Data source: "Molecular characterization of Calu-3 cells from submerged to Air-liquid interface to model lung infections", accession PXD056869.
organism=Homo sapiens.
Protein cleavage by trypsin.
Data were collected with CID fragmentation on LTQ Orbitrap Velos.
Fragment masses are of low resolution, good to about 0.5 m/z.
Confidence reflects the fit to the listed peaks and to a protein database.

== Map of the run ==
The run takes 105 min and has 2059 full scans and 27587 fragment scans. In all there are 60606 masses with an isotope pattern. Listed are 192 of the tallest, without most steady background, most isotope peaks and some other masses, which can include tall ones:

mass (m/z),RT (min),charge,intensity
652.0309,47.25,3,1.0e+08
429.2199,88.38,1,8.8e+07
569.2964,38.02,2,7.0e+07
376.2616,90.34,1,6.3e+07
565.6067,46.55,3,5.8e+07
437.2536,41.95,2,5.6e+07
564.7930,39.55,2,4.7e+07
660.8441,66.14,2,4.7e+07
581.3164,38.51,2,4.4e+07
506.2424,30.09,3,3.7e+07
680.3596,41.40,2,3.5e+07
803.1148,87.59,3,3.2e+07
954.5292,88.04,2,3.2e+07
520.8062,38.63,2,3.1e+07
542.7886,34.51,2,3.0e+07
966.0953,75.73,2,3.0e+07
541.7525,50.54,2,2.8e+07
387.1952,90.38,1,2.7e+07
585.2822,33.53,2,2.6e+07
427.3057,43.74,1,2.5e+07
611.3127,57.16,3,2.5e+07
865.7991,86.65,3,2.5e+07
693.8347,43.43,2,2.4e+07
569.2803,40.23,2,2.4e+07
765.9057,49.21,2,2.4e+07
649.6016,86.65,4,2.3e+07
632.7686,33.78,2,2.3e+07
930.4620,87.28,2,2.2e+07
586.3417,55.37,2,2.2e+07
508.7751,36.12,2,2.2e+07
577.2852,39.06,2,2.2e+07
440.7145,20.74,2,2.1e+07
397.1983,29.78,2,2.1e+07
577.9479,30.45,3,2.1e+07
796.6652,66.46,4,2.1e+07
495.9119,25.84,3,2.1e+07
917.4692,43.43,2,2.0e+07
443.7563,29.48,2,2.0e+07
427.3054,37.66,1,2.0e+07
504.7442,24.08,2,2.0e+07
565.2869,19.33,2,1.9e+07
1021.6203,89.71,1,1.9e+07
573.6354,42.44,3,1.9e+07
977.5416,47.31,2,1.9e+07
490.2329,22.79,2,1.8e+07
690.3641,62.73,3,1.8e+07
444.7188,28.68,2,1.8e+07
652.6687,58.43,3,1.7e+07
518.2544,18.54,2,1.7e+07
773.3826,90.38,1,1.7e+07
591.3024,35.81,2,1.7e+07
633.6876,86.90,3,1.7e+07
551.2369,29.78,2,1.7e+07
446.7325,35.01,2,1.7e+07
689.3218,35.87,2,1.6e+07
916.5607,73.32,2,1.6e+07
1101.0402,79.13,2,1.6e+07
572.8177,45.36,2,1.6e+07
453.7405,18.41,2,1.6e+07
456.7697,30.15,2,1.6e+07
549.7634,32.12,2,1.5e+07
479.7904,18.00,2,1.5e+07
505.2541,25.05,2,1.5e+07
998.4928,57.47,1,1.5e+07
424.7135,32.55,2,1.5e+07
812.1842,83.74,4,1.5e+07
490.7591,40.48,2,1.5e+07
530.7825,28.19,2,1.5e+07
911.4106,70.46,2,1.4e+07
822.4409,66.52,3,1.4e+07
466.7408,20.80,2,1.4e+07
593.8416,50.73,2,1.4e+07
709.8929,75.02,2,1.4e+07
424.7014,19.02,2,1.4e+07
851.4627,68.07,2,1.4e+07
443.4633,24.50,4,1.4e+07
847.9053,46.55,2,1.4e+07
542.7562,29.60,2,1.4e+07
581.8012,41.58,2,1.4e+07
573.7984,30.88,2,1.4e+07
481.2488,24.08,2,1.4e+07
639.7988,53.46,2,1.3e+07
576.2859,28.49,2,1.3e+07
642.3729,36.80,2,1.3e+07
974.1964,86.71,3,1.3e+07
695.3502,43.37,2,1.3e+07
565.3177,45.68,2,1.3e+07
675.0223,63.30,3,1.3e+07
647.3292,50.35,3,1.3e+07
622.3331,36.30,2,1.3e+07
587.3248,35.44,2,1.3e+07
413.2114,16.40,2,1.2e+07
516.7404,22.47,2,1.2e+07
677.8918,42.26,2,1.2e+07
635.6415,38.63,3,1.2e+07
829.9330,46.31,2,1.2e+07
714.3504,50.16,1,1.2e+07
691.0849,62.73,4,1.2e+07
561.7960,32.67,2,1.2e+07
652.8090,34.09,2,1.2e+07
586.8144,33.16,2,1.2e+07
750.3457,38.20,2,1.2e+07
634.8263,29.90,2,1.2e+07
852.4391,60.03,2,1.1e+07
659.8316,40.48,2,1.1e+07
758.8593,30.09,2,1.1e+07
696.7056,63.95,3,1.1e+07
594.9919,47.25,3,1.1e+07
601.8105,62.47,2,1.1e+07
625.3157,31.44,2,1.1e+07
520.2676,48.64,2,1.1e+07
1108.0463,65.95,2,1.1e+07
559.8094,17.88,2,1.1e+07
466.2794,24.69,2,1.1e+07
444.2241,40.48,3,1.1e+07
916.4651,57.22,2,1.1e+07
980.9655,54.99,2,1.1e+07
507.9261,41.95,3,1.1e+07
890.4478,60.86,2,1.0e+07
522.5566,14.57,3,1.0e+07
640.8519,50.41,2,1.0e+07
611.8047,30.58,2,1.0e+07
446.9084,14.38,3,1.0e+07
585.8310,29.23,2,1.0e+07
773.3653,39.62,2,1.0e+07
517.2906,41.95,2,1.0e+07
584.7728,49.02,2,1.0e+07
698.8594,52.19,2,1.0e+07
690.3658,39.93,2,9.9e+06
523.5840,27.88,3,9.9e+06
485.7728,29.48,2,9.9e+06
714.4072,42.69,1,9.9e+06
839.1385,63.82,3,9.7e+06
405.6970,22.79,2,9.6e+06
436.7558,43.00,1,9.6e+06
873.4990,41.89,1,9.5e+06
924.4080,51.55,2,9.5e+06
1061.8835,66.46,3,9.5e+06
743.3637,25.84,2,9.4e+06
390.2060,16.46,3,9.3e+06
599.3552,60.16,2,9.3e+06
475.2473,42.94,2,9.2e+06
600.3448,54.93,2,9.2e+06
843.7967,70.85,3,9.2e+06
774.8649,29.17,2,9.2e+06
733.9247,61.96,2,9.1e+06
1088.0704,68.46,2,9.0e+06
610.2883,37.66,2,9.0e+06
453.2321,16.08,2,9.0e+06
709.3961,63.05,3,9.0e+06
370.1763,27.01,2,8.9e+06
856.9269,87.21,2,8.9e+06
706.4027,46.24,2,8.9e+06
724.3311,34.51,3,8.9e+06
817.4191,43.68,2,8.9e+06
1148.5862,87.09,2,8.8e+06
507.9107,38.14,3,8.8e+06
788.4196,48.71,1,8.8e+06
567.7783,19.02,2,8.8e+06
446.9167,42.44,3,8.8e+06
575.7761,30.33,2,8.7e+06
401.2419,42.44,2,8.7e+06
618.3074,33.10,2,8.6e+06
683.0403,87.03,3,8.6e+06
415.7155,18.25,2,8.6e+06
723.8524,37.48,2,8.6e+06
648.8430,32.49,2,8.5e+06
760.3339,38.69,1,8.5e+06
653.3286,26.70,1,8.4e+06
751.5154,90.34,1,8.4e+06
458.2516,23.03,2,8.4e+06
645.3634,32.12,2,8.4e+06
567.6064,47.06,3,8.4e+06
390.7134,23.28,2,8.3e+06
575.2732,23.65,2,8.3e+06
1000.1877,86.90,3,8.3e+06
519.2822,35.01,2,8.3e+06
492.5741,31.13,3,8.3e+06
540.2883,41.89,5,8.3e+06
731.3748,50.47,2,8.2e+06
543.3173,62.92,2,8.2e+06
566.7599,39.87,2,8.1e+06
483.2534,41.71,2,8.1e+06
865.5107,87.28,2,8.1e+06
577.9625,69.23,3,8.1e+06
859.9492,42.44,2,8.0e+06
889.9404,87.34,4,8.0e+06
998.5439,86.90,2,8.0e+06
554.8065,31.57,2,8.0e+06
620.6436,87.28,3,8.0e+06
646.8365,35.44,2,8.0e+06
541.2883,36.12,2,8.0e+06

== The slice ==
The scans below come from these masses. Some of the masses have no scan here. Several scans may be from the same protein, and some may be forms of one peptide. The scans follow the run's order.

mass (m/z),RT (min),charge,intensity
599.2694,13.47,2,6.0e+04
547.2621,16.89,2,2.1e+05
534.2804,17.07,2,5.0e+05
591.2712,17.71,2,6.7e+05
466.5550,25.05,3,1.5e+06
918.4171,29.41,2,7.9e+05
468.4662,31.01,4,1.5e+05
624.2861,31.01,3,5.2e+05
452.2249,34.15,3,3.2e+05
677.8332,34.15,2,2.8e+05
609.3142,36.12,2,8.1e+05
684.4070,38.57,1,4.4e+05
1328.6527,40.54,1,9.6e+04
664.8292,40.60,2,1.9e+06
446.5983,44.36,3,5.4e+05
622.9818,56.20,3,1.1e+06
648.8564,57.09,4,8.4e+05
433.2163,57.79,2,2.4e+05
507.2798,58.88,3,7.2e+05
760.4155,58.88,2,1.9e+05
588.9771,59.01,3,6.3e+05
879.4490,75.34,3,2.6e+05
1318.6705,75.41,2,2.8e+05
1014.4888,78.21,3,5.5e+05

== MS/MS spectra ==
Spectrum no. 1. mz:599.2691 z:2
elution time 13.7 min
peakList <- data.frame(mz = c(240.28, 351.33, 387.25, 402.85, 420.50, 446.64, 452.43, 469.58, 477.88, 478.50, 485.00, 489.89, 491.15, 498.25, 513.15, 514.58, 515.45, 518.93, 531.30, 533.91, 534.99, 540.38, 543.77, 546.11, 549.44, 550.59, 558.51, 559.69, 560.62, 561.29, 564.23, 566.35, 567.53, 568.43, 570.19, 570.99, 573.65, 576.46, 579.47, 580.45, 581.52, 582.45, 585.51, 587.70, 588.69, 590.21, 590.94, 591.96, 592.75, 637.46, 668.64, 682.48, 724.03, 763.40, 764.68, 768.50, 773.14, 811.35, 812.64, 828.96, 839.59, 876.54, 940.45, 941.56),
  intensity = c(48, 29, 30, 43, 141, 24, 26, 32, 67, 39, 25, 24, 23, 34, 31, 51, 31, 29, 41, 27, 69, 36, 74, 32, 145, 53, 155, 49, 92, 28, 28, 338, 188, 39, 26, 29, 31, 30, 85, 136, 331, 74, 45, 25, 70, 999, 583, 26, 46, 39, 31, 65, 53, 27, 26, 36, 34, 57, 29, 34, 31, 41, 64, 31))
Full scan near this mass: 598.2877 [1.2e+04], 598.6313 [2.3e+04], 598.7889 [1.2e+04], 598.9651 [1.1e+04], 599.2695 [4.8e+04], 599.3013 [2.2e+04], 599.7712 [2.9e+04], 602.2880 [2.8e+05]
Proposed peptide: EKEETGMAM[+15.9949]R
Probability: 0.60
Alternatives: EKEETGM[+15.9949]AMR (0.35)
Localization is not certain.
From: Protein-glutamine gamma-glutamyltransferase 2 (TGM2, P21980)
Peak labels under the best match:
- 581.52: y5
- 682.48: y6
- 811.35: y7
- 940.45: y8
- 387.25: b3
- 876.54: b8
- 240.28: b2-H2O
- 498.25: b4-H2O
- 590.21: prec-H2O^2+
- 582.45: y5 iso1
- 941.56: y8 iso1

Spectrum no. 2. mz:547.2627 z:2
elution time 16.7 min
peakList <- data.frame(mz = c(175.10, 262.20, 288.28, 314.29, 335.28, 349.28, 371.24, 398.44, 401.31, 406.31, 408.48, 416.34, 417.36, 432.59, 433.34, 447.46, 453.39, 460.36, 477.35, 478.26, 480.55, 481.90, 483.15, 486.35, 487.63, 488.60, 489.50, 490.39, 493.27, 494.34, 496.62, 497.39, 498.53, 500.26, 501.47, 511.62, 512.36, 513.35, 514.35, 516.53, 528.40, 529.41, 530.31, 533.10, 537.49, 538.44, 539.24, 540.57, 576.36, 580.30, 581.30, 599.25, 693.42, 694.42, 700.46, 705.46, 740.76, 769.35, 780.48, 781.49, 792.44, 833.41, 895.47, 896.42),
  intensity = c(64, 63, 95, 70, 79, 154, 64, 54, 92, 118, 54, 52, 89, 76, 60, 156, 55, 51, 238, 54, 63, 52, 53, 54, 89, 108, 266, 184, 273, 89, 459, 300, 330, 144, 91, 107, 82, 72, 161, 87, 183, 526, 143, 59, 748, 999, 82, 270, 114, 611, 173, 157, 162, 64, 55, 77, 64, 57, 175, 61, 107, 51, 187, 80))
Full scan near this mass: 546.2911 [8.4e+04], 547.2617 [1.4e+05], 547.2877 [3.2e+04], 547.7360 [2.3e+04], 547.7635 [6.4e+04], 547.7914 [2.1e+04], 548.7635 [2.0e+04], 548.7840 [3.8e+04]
Proposed peptide: TPDSLSSGSSR
Probability: 0.99
From: Stomatin-like protein 2, mitochondrial (STOML2, Q9UJZ1)
Peak labels:
- 175.10: y1
- 262.20: y2
- 349.28: y3
- 406.31: y4
- 493.27: y5
- 580.30: y6
- 693.42: y7
- 780.48: y8
- 895.47: y9
- 496.62: y10^2+
- 314.29: b3
- 401.31: b4
- 514.35: b5
- 486.35: a5
- 538.44: prec-H2O^2+
- 494.34: y5 iso1
- 581.30: y6 iso1
- 694.42: y7 iso1
- 781.49: y8 iso1
- 896.42: y9 iso1

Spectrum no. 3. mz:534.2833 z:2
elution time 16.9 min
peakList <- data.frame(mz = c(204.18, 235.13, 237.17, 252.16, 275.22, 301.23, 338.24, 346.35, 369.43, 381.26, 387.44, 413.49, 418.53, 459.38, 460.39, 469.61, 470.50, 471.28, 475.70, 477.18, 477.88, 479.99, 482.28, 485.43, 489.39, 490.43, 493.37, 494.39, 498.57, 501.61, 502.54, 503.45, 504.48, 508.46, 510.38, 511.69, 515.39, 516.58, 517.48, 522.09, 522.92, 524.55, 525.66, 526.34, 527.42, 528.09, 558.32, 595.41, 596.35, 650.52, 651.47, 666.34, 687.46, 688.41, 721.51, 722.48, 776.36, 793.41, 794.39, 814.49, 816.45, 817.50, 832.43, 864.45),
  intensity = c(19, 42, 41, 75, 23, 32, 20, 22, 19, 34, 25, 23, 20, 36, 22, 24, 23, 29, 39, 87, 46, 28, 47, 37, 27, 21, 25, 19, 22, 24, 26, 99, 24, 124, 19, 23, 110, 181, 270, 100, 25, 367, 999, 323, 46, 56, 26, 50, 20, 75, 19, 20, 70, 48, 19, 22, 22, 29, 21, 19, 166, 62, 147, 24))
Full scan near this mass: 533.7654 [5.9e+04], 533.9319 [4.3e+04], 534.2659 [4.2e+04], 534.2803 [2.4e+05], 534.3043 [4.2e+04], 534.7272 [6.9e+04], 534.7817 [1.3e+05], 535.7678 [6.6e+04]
Proposed peptide: NHEEVLAAGK
Probability: 0.99
From: Purine nucleoside phosphorylase (PNP, P00491)
Peak labels:
- 204.18: y2
- 275.22: y3
- 346.35: y4
- 459.38: y5
- 558.32: y6
- 687.46: y7
- 816.45: y8
- 477.18: y9^2+
- 252.16: b2
- 381.26: b3
- 722.48: b6
- 793.41: b7
- 864.45: b8
- 235.13: b2-NH3
- 776.36: b7-NH3
- 482.28: a4
- 525.66: prec-H2O^2+
- 817.50: y8 iso1

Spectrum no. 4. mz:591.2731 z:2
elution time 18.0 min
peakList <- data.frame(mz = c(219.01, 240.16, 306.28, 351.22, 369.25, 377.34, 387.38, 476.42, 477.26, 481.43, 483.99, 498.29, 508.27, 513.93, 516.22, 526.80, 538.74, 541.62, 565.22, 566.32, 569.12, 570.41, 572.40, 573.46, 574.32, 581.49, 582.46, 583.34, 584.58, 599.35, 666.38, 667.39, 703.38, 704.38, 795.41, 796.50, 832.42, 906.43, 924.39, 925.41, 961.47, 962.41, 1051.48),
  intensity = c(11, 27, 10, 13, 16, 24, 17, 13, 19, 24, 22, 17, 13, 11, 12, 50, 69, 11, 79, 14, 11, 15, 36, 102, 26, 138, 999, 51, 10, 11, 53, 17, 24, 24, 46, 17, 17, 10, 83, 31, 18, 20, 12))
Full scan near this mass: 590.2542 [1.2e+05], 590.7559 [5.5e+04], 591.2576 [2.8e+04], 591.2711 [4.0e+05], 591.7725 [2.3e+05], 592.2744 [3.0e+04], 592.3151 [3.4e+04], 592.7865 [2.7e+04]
Proposed peptide: EKEETGMAMR
Probability: 0.99
From: Protein-glutamine gamma-glutamyltransferase 2 (TGM2, P21980)
Peak labels:
- 377.34: y3
- 565.22: y5
- 666.38: y6
- 795.41: y7
- 924.39: y8
- 526.80: y9^2+
- 240.16: b2-H2O
- 582.46: prec-H2O^2+
- 566.32: y5 iso1
- 667.39: y6 iso1
- 796.50: y7 iso1
- 925.41: y8 iso1

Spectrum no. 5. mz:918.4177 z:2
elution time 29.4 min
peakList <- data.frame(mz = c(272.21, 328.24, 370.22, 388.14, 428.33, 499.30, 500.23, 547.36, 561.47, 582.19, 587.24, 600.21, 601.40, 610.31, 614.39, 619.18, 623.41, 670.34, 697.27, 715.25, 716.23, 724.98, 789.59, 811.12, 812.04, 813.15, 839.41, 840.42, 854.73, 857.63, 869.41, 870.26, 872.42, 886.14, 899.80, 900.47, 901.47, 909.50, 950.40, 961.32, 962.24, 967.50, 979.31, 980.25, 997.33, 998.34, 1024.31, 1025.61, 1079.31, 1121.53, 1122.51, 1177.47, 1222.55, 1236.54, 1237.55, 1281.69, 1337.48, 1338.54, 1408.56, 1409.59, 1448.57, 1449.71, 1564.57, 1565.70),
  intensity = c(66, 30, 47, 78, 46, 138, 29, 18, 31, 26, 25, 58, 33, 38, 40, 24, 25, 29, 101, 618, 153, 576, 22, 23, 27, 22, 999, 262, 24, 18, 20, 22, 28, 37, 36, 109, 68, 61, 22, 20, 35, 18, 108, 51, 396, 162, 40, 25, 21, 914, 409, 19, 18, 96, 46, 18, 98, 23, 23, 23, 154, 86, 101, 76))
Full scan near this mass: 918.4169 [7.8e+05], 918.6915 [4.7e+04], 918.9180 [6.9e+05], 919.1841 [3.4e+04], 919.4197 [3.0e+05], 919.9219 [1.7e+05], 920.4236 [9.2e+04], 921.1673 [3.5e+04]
Proposed peptide: AGSGDPDDPGQPQDAGVPR
Probability: 0.99
From: Retinoic acid receptor responder protein 1 (RARRES1, P49788)
Peak labels:
- 272.21: y2
- 428.33: y4
- 499.30: y5
- 614.39: y6
- 839.41: y8
- 967.50: y9
- 1121.53: y11
- 561.47: y11^2+
- 1236.54: y12
- 724.98: y14^2+
- 388.14: b5
- 600.21: b7
- 715.25: b8
- 869.41: b10
- 997.33: b11
- 1222.55: b13
- 1337.48: b14
- 1408.56: b15
- 1564.57: b17
- 950.40: y9-NH3
- 370.22: b5-H2O
- 582.19: b7-H2O
- 697.27: b8-H2O
- 979.31: b11-H2O
- 1448.57: y14 or b16-NH3
- 909.50: prec-H2O^2+
- 500.23: y5 iso1
- 716.23: b8 iso1
- 840.42: y8 iso1
- 998.34: b11 iso1
- 1122.51: y11 iso1
- 1237.55: y12 iso1
- 1338.54: b14 iso1
- 1409.59: b15 iso1
- 1565.70: b17 iso1

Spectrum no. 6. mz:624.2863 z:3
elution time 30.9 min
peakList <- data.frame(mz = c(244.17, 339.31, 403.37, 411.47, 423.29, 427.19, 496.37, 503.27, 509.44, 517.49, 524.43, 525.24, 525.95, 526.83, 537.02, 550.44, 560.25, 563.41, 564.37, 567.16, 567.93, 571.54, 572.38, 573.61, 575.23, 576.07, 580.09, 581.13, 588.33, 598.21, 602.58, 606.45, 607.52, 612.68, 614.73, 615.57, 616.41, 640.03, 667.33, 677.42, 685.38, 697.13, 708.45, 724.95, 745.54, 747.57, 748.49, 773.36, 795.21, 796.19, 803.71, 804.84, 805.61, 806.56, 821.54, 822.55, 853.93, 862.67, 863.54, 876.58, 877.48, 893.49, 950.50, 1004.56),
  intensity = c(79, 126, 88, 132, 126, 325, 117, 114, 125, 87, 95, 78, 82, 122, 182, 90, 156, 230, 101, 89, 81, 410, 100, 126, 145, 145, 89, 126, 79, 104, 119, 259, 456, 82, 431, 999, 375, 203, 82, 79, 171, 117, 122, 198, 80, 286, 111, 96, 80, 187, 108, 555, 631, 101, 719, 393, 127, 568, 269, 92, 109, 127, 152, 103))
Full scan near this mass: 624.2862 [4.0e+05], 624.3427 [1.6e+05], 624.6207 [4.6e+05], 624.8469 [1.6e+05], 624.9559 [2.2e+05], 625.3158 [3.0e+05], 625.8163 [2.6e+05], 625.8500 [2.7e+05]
Proposed peptide: FDDTNPEKEKEDFEK
Probability: 0.95
From: Bifunctional glutamate/proline--tRNA ligase (EPRS1, P07814)
Peak labels:
- 423.29: y3
- 667.33: y5
- 795.21: y6
- 526.83: y8^2+
- 640.03: y10^2+
- 427.19: y10^3+
- 697.13: y11^2+
- 747.57: y12^2+
- 804.84: y13^2+
- 724.95: b12^2+
- 862.67: y14^2+ or b14^2+

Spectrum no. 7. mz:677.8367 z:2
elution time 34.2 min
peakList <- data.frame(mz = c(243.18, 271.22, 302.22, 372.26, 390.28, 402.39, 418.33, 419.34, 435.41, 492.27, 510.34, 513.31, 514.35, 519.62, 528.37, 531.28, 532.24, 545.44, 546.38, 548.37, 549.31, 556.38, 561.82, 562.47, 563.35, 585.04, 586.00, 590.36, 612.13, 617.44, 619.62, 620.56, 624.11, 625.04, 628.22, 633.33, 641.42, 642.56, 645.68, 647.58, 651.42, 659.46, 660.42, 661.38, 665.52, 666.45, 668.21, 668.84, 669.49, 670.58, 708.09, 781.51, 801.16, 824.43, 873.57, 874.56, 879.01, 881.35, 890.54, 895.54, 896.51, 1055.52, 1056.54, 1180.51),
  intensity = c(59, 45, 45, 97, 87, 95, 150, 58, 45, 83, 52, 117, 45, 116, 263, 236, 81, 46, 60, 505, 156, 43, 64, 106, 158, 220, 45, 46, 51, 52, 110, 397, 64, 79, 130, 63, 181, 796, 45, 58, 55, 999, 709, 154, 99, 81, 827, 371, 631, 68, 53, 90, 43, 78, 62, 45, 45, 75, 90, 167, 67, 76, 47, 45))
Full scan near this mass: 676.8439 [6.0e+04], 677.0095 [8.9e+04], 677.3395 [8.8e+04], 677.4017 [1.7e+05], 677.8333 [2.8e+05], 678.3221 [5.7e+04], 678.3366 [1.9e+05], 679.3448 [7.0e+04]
Proposed peptide: DALC[+57.0215]NIHENIR
Probability: 0.99
From: Coatomer subunit alpha (COPA, P53621)
Peak labels:
- 402.39: y3
- 531.28: y4
- 668.21: y5
- 781.51: y6
- 895.54: y7
- 1055.52: y8
- 528.37: y8^2+
- 585.04: y9^2+
- 620.56: y10^2+
- 824.43: b7
- 1180.51: b10
- 271.22: y2-NH3
- 513.31: y4-H2O
- 651.42: y5-NH3
- 556.38: b5-H2O
- 546.38: a5
- 668.84: prec-H2O^2+
- 532.24: y4 iso1
- 896.51: y7 iso1
- 1056.54: y8 iso1

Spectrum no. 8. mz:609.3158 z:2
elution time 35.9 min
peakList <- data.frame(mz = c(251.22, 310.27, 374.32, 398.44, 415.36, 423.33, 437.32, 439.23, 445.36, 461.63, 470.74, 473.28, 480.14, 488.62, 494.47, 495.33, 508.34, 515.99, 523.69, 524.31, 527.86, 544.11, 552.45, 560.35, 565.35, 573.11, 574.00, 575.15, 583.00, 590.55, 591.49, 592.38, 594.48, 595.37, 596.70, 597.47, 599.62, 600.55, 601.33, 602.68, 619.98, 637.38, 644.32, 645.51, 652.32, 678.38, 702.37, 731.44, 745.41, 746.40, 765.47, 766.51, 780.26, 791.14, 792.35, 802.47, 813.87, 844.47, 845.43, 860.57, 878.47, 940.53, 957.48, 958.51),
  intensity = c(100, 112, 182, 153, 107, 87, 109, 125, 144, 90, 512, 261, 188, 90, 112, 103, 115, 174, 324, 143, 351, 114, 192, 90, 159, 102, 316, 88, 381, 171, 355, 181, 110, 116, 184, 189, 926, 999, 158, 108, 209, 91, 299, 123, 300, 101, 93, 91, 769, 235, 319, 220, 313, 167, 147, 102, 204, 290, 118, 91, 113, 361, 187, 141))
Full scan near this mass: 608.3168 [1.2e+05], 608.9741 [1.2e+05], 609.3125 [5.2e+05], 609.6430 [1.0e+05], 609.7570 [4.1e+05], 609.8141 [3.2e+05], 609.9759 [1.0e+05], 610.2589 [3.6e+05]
Proposed peptide: YPLVTPNEER
Probability: 0.99
From: Coatomer subunit beta' (COPB2, P35606)
Peak labels:
- 644.32: y5
- 745.41: y6
- 844.47: y7
- 957.48: y8
- 527.86: y9^2+
- 374.32: b3
- 473.28: b4
- 940.53: y8-NH3
- 445.36: a4
- 600.55: prec-H2O^2+
- 645.51: y5 iso1
- 746.40: y6 iso1
- 845.43: y7 iso1
- 958.51: y8 iso1

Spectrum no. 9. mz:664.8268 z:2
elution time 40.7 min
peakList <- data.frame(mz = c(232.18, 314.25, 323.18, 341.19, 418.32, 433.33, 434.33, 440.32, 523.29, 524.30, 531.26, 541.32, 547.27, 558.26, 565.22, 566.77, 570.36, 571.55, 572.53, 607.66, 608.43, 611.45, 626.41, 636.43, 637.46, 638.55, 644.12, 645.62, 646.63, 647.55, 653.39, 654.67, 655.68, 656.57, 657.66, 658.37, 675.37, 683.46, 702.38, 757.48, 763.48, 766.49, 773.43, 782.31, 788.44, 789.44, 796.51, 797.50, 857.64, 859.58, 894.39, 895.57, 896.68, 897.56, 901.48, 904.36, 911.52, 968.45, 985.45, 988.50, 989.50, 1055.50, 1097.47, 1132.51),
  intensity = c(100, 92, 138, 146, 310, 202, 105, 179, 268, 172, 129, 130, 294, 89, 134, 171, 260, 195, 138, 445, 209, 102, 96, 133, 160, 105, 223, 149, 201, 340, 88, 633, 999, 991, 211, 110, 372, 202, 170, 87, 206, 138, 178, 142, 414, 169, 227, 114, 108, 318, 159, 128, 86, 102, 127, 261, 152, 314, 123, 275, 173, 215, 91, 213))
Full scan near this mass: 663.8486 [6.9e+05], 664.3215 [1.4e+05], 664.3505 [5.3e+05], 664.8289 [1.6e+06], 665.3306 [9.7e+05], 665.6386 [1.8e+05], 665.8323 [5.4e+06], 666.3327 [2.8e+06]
Proposed peptide: NPESLLQEGEGR
Probability: 0.99
From: Retinoic acid receptor responder protein 1 (RARRES1, P49788)
Peak labels:
- 232.18: y2
- 418.32: y4
- 547.27: y5
- 675.37: y6
- 788.44: y7
- 901.48: y8
- 988.50: y9
- 607.66: y11^2+
- 341.19: b3
- 541.32: b5
- 782.31: b7
- 911.52: b8
- 968.45: b9
- 1097.47: b10
- 658.37: y6-NH3
- 323.18: b3-H2O
- 523.29: b5-H2O
- 636.43: b6-H2O
- 637.46: b6-NH3
- 894.39: b8-NH3
- 655.68: prec-H2O^2+
- 789.44: y7 iso1
- 989.50: y9 iso1

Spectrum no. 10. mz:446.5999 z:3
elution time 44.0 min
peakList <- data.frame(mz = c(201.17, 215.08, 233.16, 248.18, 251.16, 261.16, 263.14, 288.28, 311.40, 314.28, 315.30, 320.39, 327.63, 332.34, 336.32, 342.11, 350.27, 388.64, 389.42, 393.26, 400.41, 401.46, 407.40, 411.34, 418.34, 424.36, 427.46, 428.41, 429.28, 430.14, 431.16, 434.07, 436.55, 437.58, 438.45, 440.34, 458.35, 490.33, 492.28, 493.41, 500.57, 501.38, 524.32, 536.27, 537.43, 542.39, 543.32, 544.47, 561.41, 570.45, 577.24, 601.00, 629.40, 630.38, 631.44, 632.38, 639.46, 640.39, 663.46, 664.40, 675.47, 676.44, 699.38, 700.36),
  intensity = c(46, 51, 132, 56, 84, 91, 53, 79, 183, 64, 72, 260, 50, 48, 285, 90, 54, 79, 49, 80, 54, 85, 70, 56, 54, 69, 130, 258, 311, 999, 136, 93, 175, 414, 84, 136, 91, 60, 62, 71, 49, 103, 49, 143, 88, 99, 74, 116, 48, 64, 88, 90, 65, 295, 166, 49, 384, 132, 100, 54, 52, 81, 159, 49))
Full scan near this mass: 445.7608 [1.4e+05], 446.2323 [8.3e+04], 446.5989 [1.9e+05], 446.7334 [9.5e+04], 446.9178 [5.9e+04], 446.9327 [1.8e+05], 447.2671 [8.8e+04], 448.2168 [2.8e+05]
Proposed peptide: HLVWYPGKPLK
Probability: 0.99
From: Retinoic acid receptor responder protein 1 (RARRES1, P49788)
Peak labels:
- 542.39: y5
- 639.46: y6
- 320.39: y6^2+
- 544.47: y9^2+
- 601.00: y10^2+
- 251.16: b2
- 536.27: b4
- 699.38: b5
- 427.46: b7^2+
- 233.16: b2-H2O
- 640.39: y6 iso1
- 700.36: b5 iso1

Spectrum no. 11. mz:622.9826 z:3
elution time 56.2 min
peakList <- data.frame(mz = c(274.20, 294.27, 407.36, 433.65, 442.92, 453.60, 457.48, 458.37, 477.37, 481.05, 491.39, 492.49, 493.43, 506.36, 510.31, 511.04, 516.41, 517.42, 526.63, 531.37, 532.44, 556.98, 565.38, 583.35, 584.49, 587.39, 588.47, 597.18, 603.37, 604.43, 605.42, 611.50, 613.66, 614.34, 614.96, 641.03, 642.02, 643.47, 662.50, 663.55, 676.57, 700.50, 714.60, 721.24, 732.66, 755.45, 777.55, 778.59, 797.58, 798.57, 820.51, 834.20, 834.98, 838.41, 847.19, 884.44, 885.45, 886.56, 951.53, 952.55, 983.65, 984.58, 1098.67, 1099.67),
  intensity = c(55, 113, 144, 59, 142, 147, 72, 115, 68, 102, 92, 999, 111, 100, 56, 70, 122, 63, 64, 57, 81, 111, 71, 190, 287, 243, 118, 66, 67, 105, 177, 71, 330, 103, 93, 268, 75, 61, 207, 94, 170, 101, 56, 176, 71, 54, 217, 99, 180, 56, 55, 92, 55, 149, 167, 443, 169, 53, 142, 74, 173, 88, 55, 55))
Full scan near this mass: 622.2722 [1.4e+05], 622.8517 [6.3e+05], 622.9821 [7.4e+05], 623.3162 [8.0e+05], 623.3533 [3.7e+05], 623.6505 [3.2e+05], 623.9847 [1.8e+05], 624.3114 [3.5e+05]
Proposed peptide: GSDHSASLEPGELAELVR
Probability: 0.99
From: N-acetylneuraminate-9-phosphate synthase (NANS, Q9NR45)
Peak labels:
- 274.20: y2
- 516.41: y4
- 587.39: y5
- 294.27: y5^2+
- 700.50: y6
- 983.65: y9
- 492.49: y9^2+
- 556.98: y10^2+
- 613.66: y11^2+
- 755.45: b8
- 884.44: b9
- 442.92: b9^2+
- 491.39: b10^2+
- 584.49: b12^2+
- 641.03: b13^2+
- 676.57: b14^2+
- 797.58: b16^2+
- 847.19: b17^2+
- 614.34: a7
- 604.43: y17^3+ or y11-H2O^2+
- 588.47: y5 iso1
- 885.45: b9 iso1
- 984.58: y9 iso1

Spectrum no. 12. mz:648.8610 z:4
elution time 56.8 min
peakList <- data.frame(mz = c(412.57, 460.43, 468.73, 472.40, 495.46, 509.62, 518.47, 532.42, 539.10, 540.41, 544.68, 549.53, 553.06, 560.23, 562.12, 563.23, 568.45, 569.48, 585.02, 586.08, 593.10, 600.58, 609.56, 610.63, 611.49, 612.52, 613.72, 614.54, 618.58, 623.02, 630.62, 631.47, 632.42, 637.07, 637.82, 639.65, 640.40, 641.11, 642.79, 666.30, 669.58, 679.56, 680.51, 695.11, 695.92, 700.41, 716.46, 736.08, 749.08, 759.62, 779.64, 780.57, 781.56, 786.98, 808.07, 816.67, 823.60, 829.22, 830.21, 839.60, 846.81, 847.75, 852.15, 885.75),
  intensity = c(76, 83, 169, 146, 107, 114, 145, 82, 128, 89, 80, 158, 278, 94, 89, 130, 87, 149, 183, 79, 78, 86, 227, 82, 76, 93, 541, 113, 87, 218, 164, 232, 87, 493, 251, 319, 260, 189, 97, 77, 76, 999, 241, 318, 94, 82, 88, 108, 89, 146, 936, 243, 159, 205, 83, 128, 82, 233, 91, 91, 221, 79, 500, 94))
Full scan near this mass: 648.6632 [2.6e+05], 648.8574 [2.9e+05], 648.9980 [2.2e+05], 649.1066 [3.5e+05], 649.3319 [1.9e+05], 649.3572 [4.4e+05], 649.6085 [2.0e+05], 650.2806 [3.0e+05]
Proposed peptide: QLKNPLEIVSIPDNHGHIDPSLR
Probability: 0.99
From: Retinoic acid receptor responder protein 1 (RARRES1, P49788)
Peak labels:
- 472.40: y4
- 700.41: y6
- 679.56: y12^2+
- 736.08: y13^2+
- 779.64: y14^2+
- 829.22: y15^2+
- 885.75: y16^2+
- 823.60: b7
- 412.57: b7^2+
- 518.47: b9^2+
- 618.58: b11^2+
- 669.58: b18^3+

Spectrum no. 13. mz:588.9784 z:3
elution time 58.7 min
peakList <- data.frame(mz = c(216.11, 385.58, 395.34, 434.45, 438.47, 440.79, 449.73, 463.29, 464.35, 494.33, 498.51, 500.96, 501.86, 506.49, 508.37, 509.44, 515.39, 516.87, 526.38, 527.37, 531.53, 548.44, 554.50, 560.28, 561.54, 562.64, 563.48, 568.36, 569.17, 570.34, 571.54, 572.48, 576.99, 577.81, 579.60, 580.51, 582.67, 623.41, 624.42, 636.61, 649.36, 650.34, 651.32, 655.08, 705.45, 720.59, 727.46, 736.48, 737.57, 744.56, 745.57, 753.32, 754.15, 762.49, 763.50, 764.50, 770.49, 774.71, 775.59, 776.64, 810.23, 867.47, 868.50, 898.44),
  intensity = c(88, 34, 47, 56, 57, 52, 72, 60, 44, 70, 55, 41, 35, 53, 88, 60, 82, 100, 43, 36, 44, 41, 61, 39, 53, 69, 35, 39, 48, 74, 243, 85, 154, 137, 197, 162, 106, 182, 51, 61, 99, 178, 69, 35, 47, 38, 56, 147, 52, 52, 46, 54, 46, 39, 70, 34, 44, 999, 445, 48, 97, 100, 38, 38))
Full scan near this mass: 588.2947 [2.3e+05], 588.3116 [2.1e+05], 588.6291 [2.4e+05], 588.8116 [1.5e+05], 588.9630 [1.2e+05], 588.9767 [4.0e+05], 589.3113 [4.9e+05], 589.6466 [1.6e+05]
Proposed peptide: KPVIC[+57.0215]ATQMLESM[+15.9949]IK
Probability: 0.99
From: Pyruvate kinase PKM (PKM, P14618)
Peak labels:
- 494.33: y4
- 623.41: y5
- 736.48: y6
- 867.47: y7
- 434.45: y7^2+
- 438.47: b4
- 898.44: b8
- 515.39: b9^2+
- 810.23: b14^2+ or y14-H2O^2+
- 624.42: y5 iso1
- 737.57: y6 iso1
- 868.50: y7 iso1

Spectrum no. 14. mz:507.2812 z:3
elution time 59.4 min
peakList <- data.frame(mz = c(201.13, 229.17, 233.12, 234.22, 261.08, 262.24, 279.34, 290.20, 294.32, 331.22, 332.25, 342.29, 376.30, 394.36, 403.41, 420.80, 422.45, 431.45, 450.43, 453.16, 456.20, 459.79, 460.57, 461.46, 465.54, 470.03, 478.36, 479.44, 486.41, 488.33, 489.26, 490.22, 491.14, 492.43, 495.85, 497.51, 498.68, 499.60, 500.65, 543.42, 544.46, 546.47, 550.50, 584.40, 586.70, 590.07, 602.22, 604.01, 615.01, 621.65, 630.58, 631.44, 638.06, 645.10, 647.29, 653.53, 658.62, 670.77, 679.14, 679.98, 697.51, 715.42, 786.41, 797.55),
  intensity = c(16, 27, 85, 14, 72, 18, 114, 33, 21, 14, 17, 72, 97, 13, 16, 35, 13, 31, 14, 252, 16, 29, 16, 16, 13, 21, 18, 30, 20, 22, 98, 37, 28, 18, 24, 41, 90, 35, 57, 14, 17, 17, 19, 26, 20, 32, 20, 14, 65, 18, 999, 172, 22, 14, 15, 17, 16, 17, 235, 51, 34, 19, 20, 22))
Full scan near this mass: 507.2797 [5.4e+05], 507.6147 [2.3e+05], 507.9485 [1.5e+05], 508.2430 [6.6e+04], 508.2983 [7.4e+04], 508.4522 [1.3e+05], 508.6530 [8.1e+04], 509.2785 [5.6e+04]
Proposed peptide: YPPEDIFNLVGKK
Probability: 0.99
From: N-acetylneuraminate-9-phosphate synthase (NANS, Q9NR45)
Peak labels:
- 459.79: y8^2+
- 630.58: y11^2+
- 679.14: y12^2+
- 453.16: y12^3+
- 261.08: b2
- 602.22: b5
- 233.12: a2

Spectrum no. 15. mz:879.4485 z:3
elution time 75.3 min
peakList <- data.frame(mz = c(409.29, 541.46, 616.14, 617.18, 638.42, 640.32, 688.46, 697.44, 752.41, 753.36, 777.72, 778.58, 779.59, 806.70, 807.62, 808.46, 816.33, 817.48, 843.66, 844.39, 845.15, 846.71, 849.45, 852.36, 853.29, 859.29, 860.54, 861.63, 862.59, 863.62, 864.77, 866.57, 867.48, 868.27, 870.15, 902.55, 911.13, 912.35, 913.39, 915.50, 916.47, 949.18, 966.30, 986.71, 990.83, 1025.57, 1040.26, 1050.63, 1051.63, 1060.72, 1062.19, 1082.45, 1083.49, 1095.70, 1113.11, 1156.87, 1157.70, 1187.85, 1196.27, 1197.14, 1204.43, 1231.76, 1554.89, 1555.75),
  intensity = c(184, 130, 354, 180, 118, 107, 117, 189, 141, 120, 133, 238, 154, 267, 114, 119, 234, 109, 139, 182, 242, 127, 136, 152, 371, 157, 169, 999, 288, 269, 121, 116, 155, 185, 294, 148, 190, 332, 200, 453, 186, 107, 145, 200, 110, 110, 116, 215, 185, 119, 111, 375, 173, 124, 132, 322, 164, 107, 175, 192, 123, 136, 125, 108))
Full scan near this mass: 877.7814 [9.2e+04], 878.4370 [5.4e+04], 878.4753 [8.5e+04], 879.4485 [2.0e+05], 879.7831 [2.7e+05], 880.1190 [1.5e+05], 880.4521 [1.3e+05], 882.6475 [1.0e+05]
Proposed peptide: ELGAFGLQVPSELGGVGLC[+57.0215]NTQYAR
Probability: 0.90
From: Very long-chain specific acyl-CoA dehydrogenase, mitochondrial (ACADVL, P49748)
Peak labels:
- 409.29: y3
- 638.42: y5
- 752.41: y6
- 912.35: y7
- 1025.57: y8
- 1082.45: y9
- 861.63: y16^2+
- 911.13: y17^2+
- 688.46: b7
- 816.33: b8
- 915.50: b9
- 1554.89: b16
- 806.70: b17^2+
- 1050.63: b21^2+
- 1196.27: b23^2+
- 1231.76: b24^2+
- 817.48: b8 iso1
- 913.39: y7 iso1
- 916.47: b9 iso1
- 1083.49: y9 iso1
- 1555.75: b16 iso1

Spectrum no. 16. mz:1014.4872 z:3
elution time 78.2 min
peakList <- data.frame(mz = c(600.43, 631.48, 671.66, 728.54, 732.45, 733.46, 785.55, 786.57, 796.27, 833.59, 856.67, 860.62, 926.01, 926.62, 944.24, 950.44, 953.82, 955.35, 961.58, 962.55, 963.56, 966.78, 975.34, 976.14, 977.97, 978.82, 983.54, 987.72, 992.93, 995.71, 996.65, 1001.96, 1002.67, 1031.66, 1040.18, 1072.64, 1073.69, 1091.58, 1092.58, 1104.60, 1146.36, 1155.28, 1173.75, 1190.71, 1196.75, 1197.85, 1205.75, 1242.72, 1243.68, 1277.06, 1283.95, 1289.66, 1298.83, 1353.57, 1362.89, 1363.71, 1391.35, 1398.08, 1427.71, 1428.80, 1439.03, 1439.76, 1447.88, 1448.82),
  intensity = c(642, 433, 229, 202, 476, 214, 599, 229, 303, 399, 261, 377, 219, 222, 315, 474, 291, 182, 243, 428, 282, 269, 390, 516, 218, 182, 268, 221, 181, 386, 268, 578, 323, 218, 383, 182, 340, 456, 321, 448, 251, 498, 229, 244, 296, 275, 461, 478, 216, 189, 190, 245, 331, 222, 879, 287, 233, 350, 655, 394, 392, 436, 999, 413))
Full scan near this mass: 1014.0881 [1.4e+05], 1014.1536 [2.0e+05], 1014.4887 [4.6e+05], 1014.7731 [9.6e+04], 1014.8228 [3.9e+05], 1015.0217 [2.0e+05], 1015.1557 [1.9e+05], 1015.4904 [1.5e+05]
Proposed peptide: FFEEVNDPAKNDALEMVEETTWQGLK via the M+1 peak
Probability: 0.85
From: Very long-chain specific acyl-CoA dehydrogenase, mitochondrial (ACADVL, P49748)
Peak labels:
- 631.48: y5
- 732.45: y6
- 833.59: y7
- 962.55: y8
- 1091.58: y9
- 1190.71: y10
- 796.27: b14^2+
- 860.62: b15^2+
- 926.01: b16^2+
- 975.34: b17^2+
- 1040.18: b18^2+
- 1104.60: b19^2+
- 1155.28: b20^2+
- 1205.75: b21^2+
- 1298.83: b22^2+
- 1362.89: b23^2+
- 1391.35: b24^2+
- 1447.88: b25^2+
- 987.72: y17-H2O^2+
- 1196.75: b21-H2O^2+
- 1289.66: b22-H2O^2+
- 733.46: y6 iso1
- 963.56: y8 iso1
- 1092.58: y9 iso1

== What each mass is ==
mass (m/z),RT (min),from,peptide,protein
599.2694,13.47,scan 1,EKEETGMAM[+15.9949]R (site uncertain),TGM2
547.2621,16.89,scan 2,TPDSLSSGSSR,STOML2
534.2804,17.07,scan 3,NHEEVLAAGK,PNP
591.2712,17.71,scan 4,EKEETGMAMR,TGM2
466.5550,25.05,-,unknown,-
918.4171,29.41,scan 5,AGSGDPDDPGQPQDAGVPR,RARRES1
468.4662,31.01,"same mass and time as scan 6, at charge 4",FDDTNPEKEKEDFEK,EPRS1
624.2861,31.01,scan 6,FDDTNPEKEKEDFEK,EPRS1
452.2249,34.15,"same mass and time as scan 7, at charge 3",DALC[+57.0215]NIHENIR,COPA
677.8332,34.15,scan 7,DALC[+57.0215]NIHENIR,COPA
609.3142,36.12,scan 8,YPLVTPNEER,COPB2
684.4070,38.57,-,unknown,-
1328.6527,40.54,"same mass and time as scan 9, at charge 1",NPESLLQEGEGR,RARRES1
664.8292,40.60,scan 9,NPESLLQEGEGR,RARRES1
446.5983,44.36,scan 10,HLVWYPGKPLK,RARRES1
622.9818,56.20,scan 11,GSDHSASLEPGELAELVR,NANS
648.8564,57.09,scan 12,QLKNPLEIVSIPDNHGHIDPSLR,RARRES1
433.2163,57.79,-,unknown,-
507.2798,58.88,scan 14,YPPEDIFNLVGKK,NANS
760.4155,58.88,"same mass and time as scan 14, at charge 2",YPPEDIFNLVGKK,NANS
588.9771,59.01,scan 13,KPVIC[+57.0215]ATQMLESM[+15.9949]IK,PKM
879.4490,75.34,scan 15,ELGAFGLQVPSELGGVGLC[+57.0215]NTQYAR,ACADVL
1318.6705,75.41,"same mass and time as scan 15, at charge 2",ELGAFGLQVPSELGGVGLC[+57.0215]NTQYAR,ACADVL
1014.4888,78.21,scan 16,FFEEVNDPAKNDALEMVEETTWQGLK via the M+1 peak,ACADVL

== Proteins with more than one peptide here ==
- Scans 5, 9, 10 and 12: 4 peptides of Retinoic acid receptor responder protein 1 (RARRES1, P49788). These scans cover residues 38-56, 111-122, 167-189 and 253-263 of its 294 residues.
- Scans 11 and 14: 2 peptides of N-acetylneuraminate-9-phosphate synthase (NANS, Q9NR45). These scans cover residues 247-264 and 322-334 of its 359 residues.
- Scans 15 and 16: 2 peptides of Very long-chain specific acyl-CoA dehydrogenase, mitochondrial (ACADVL, P49748). These scans cover residues 112-162 of its 655 residues.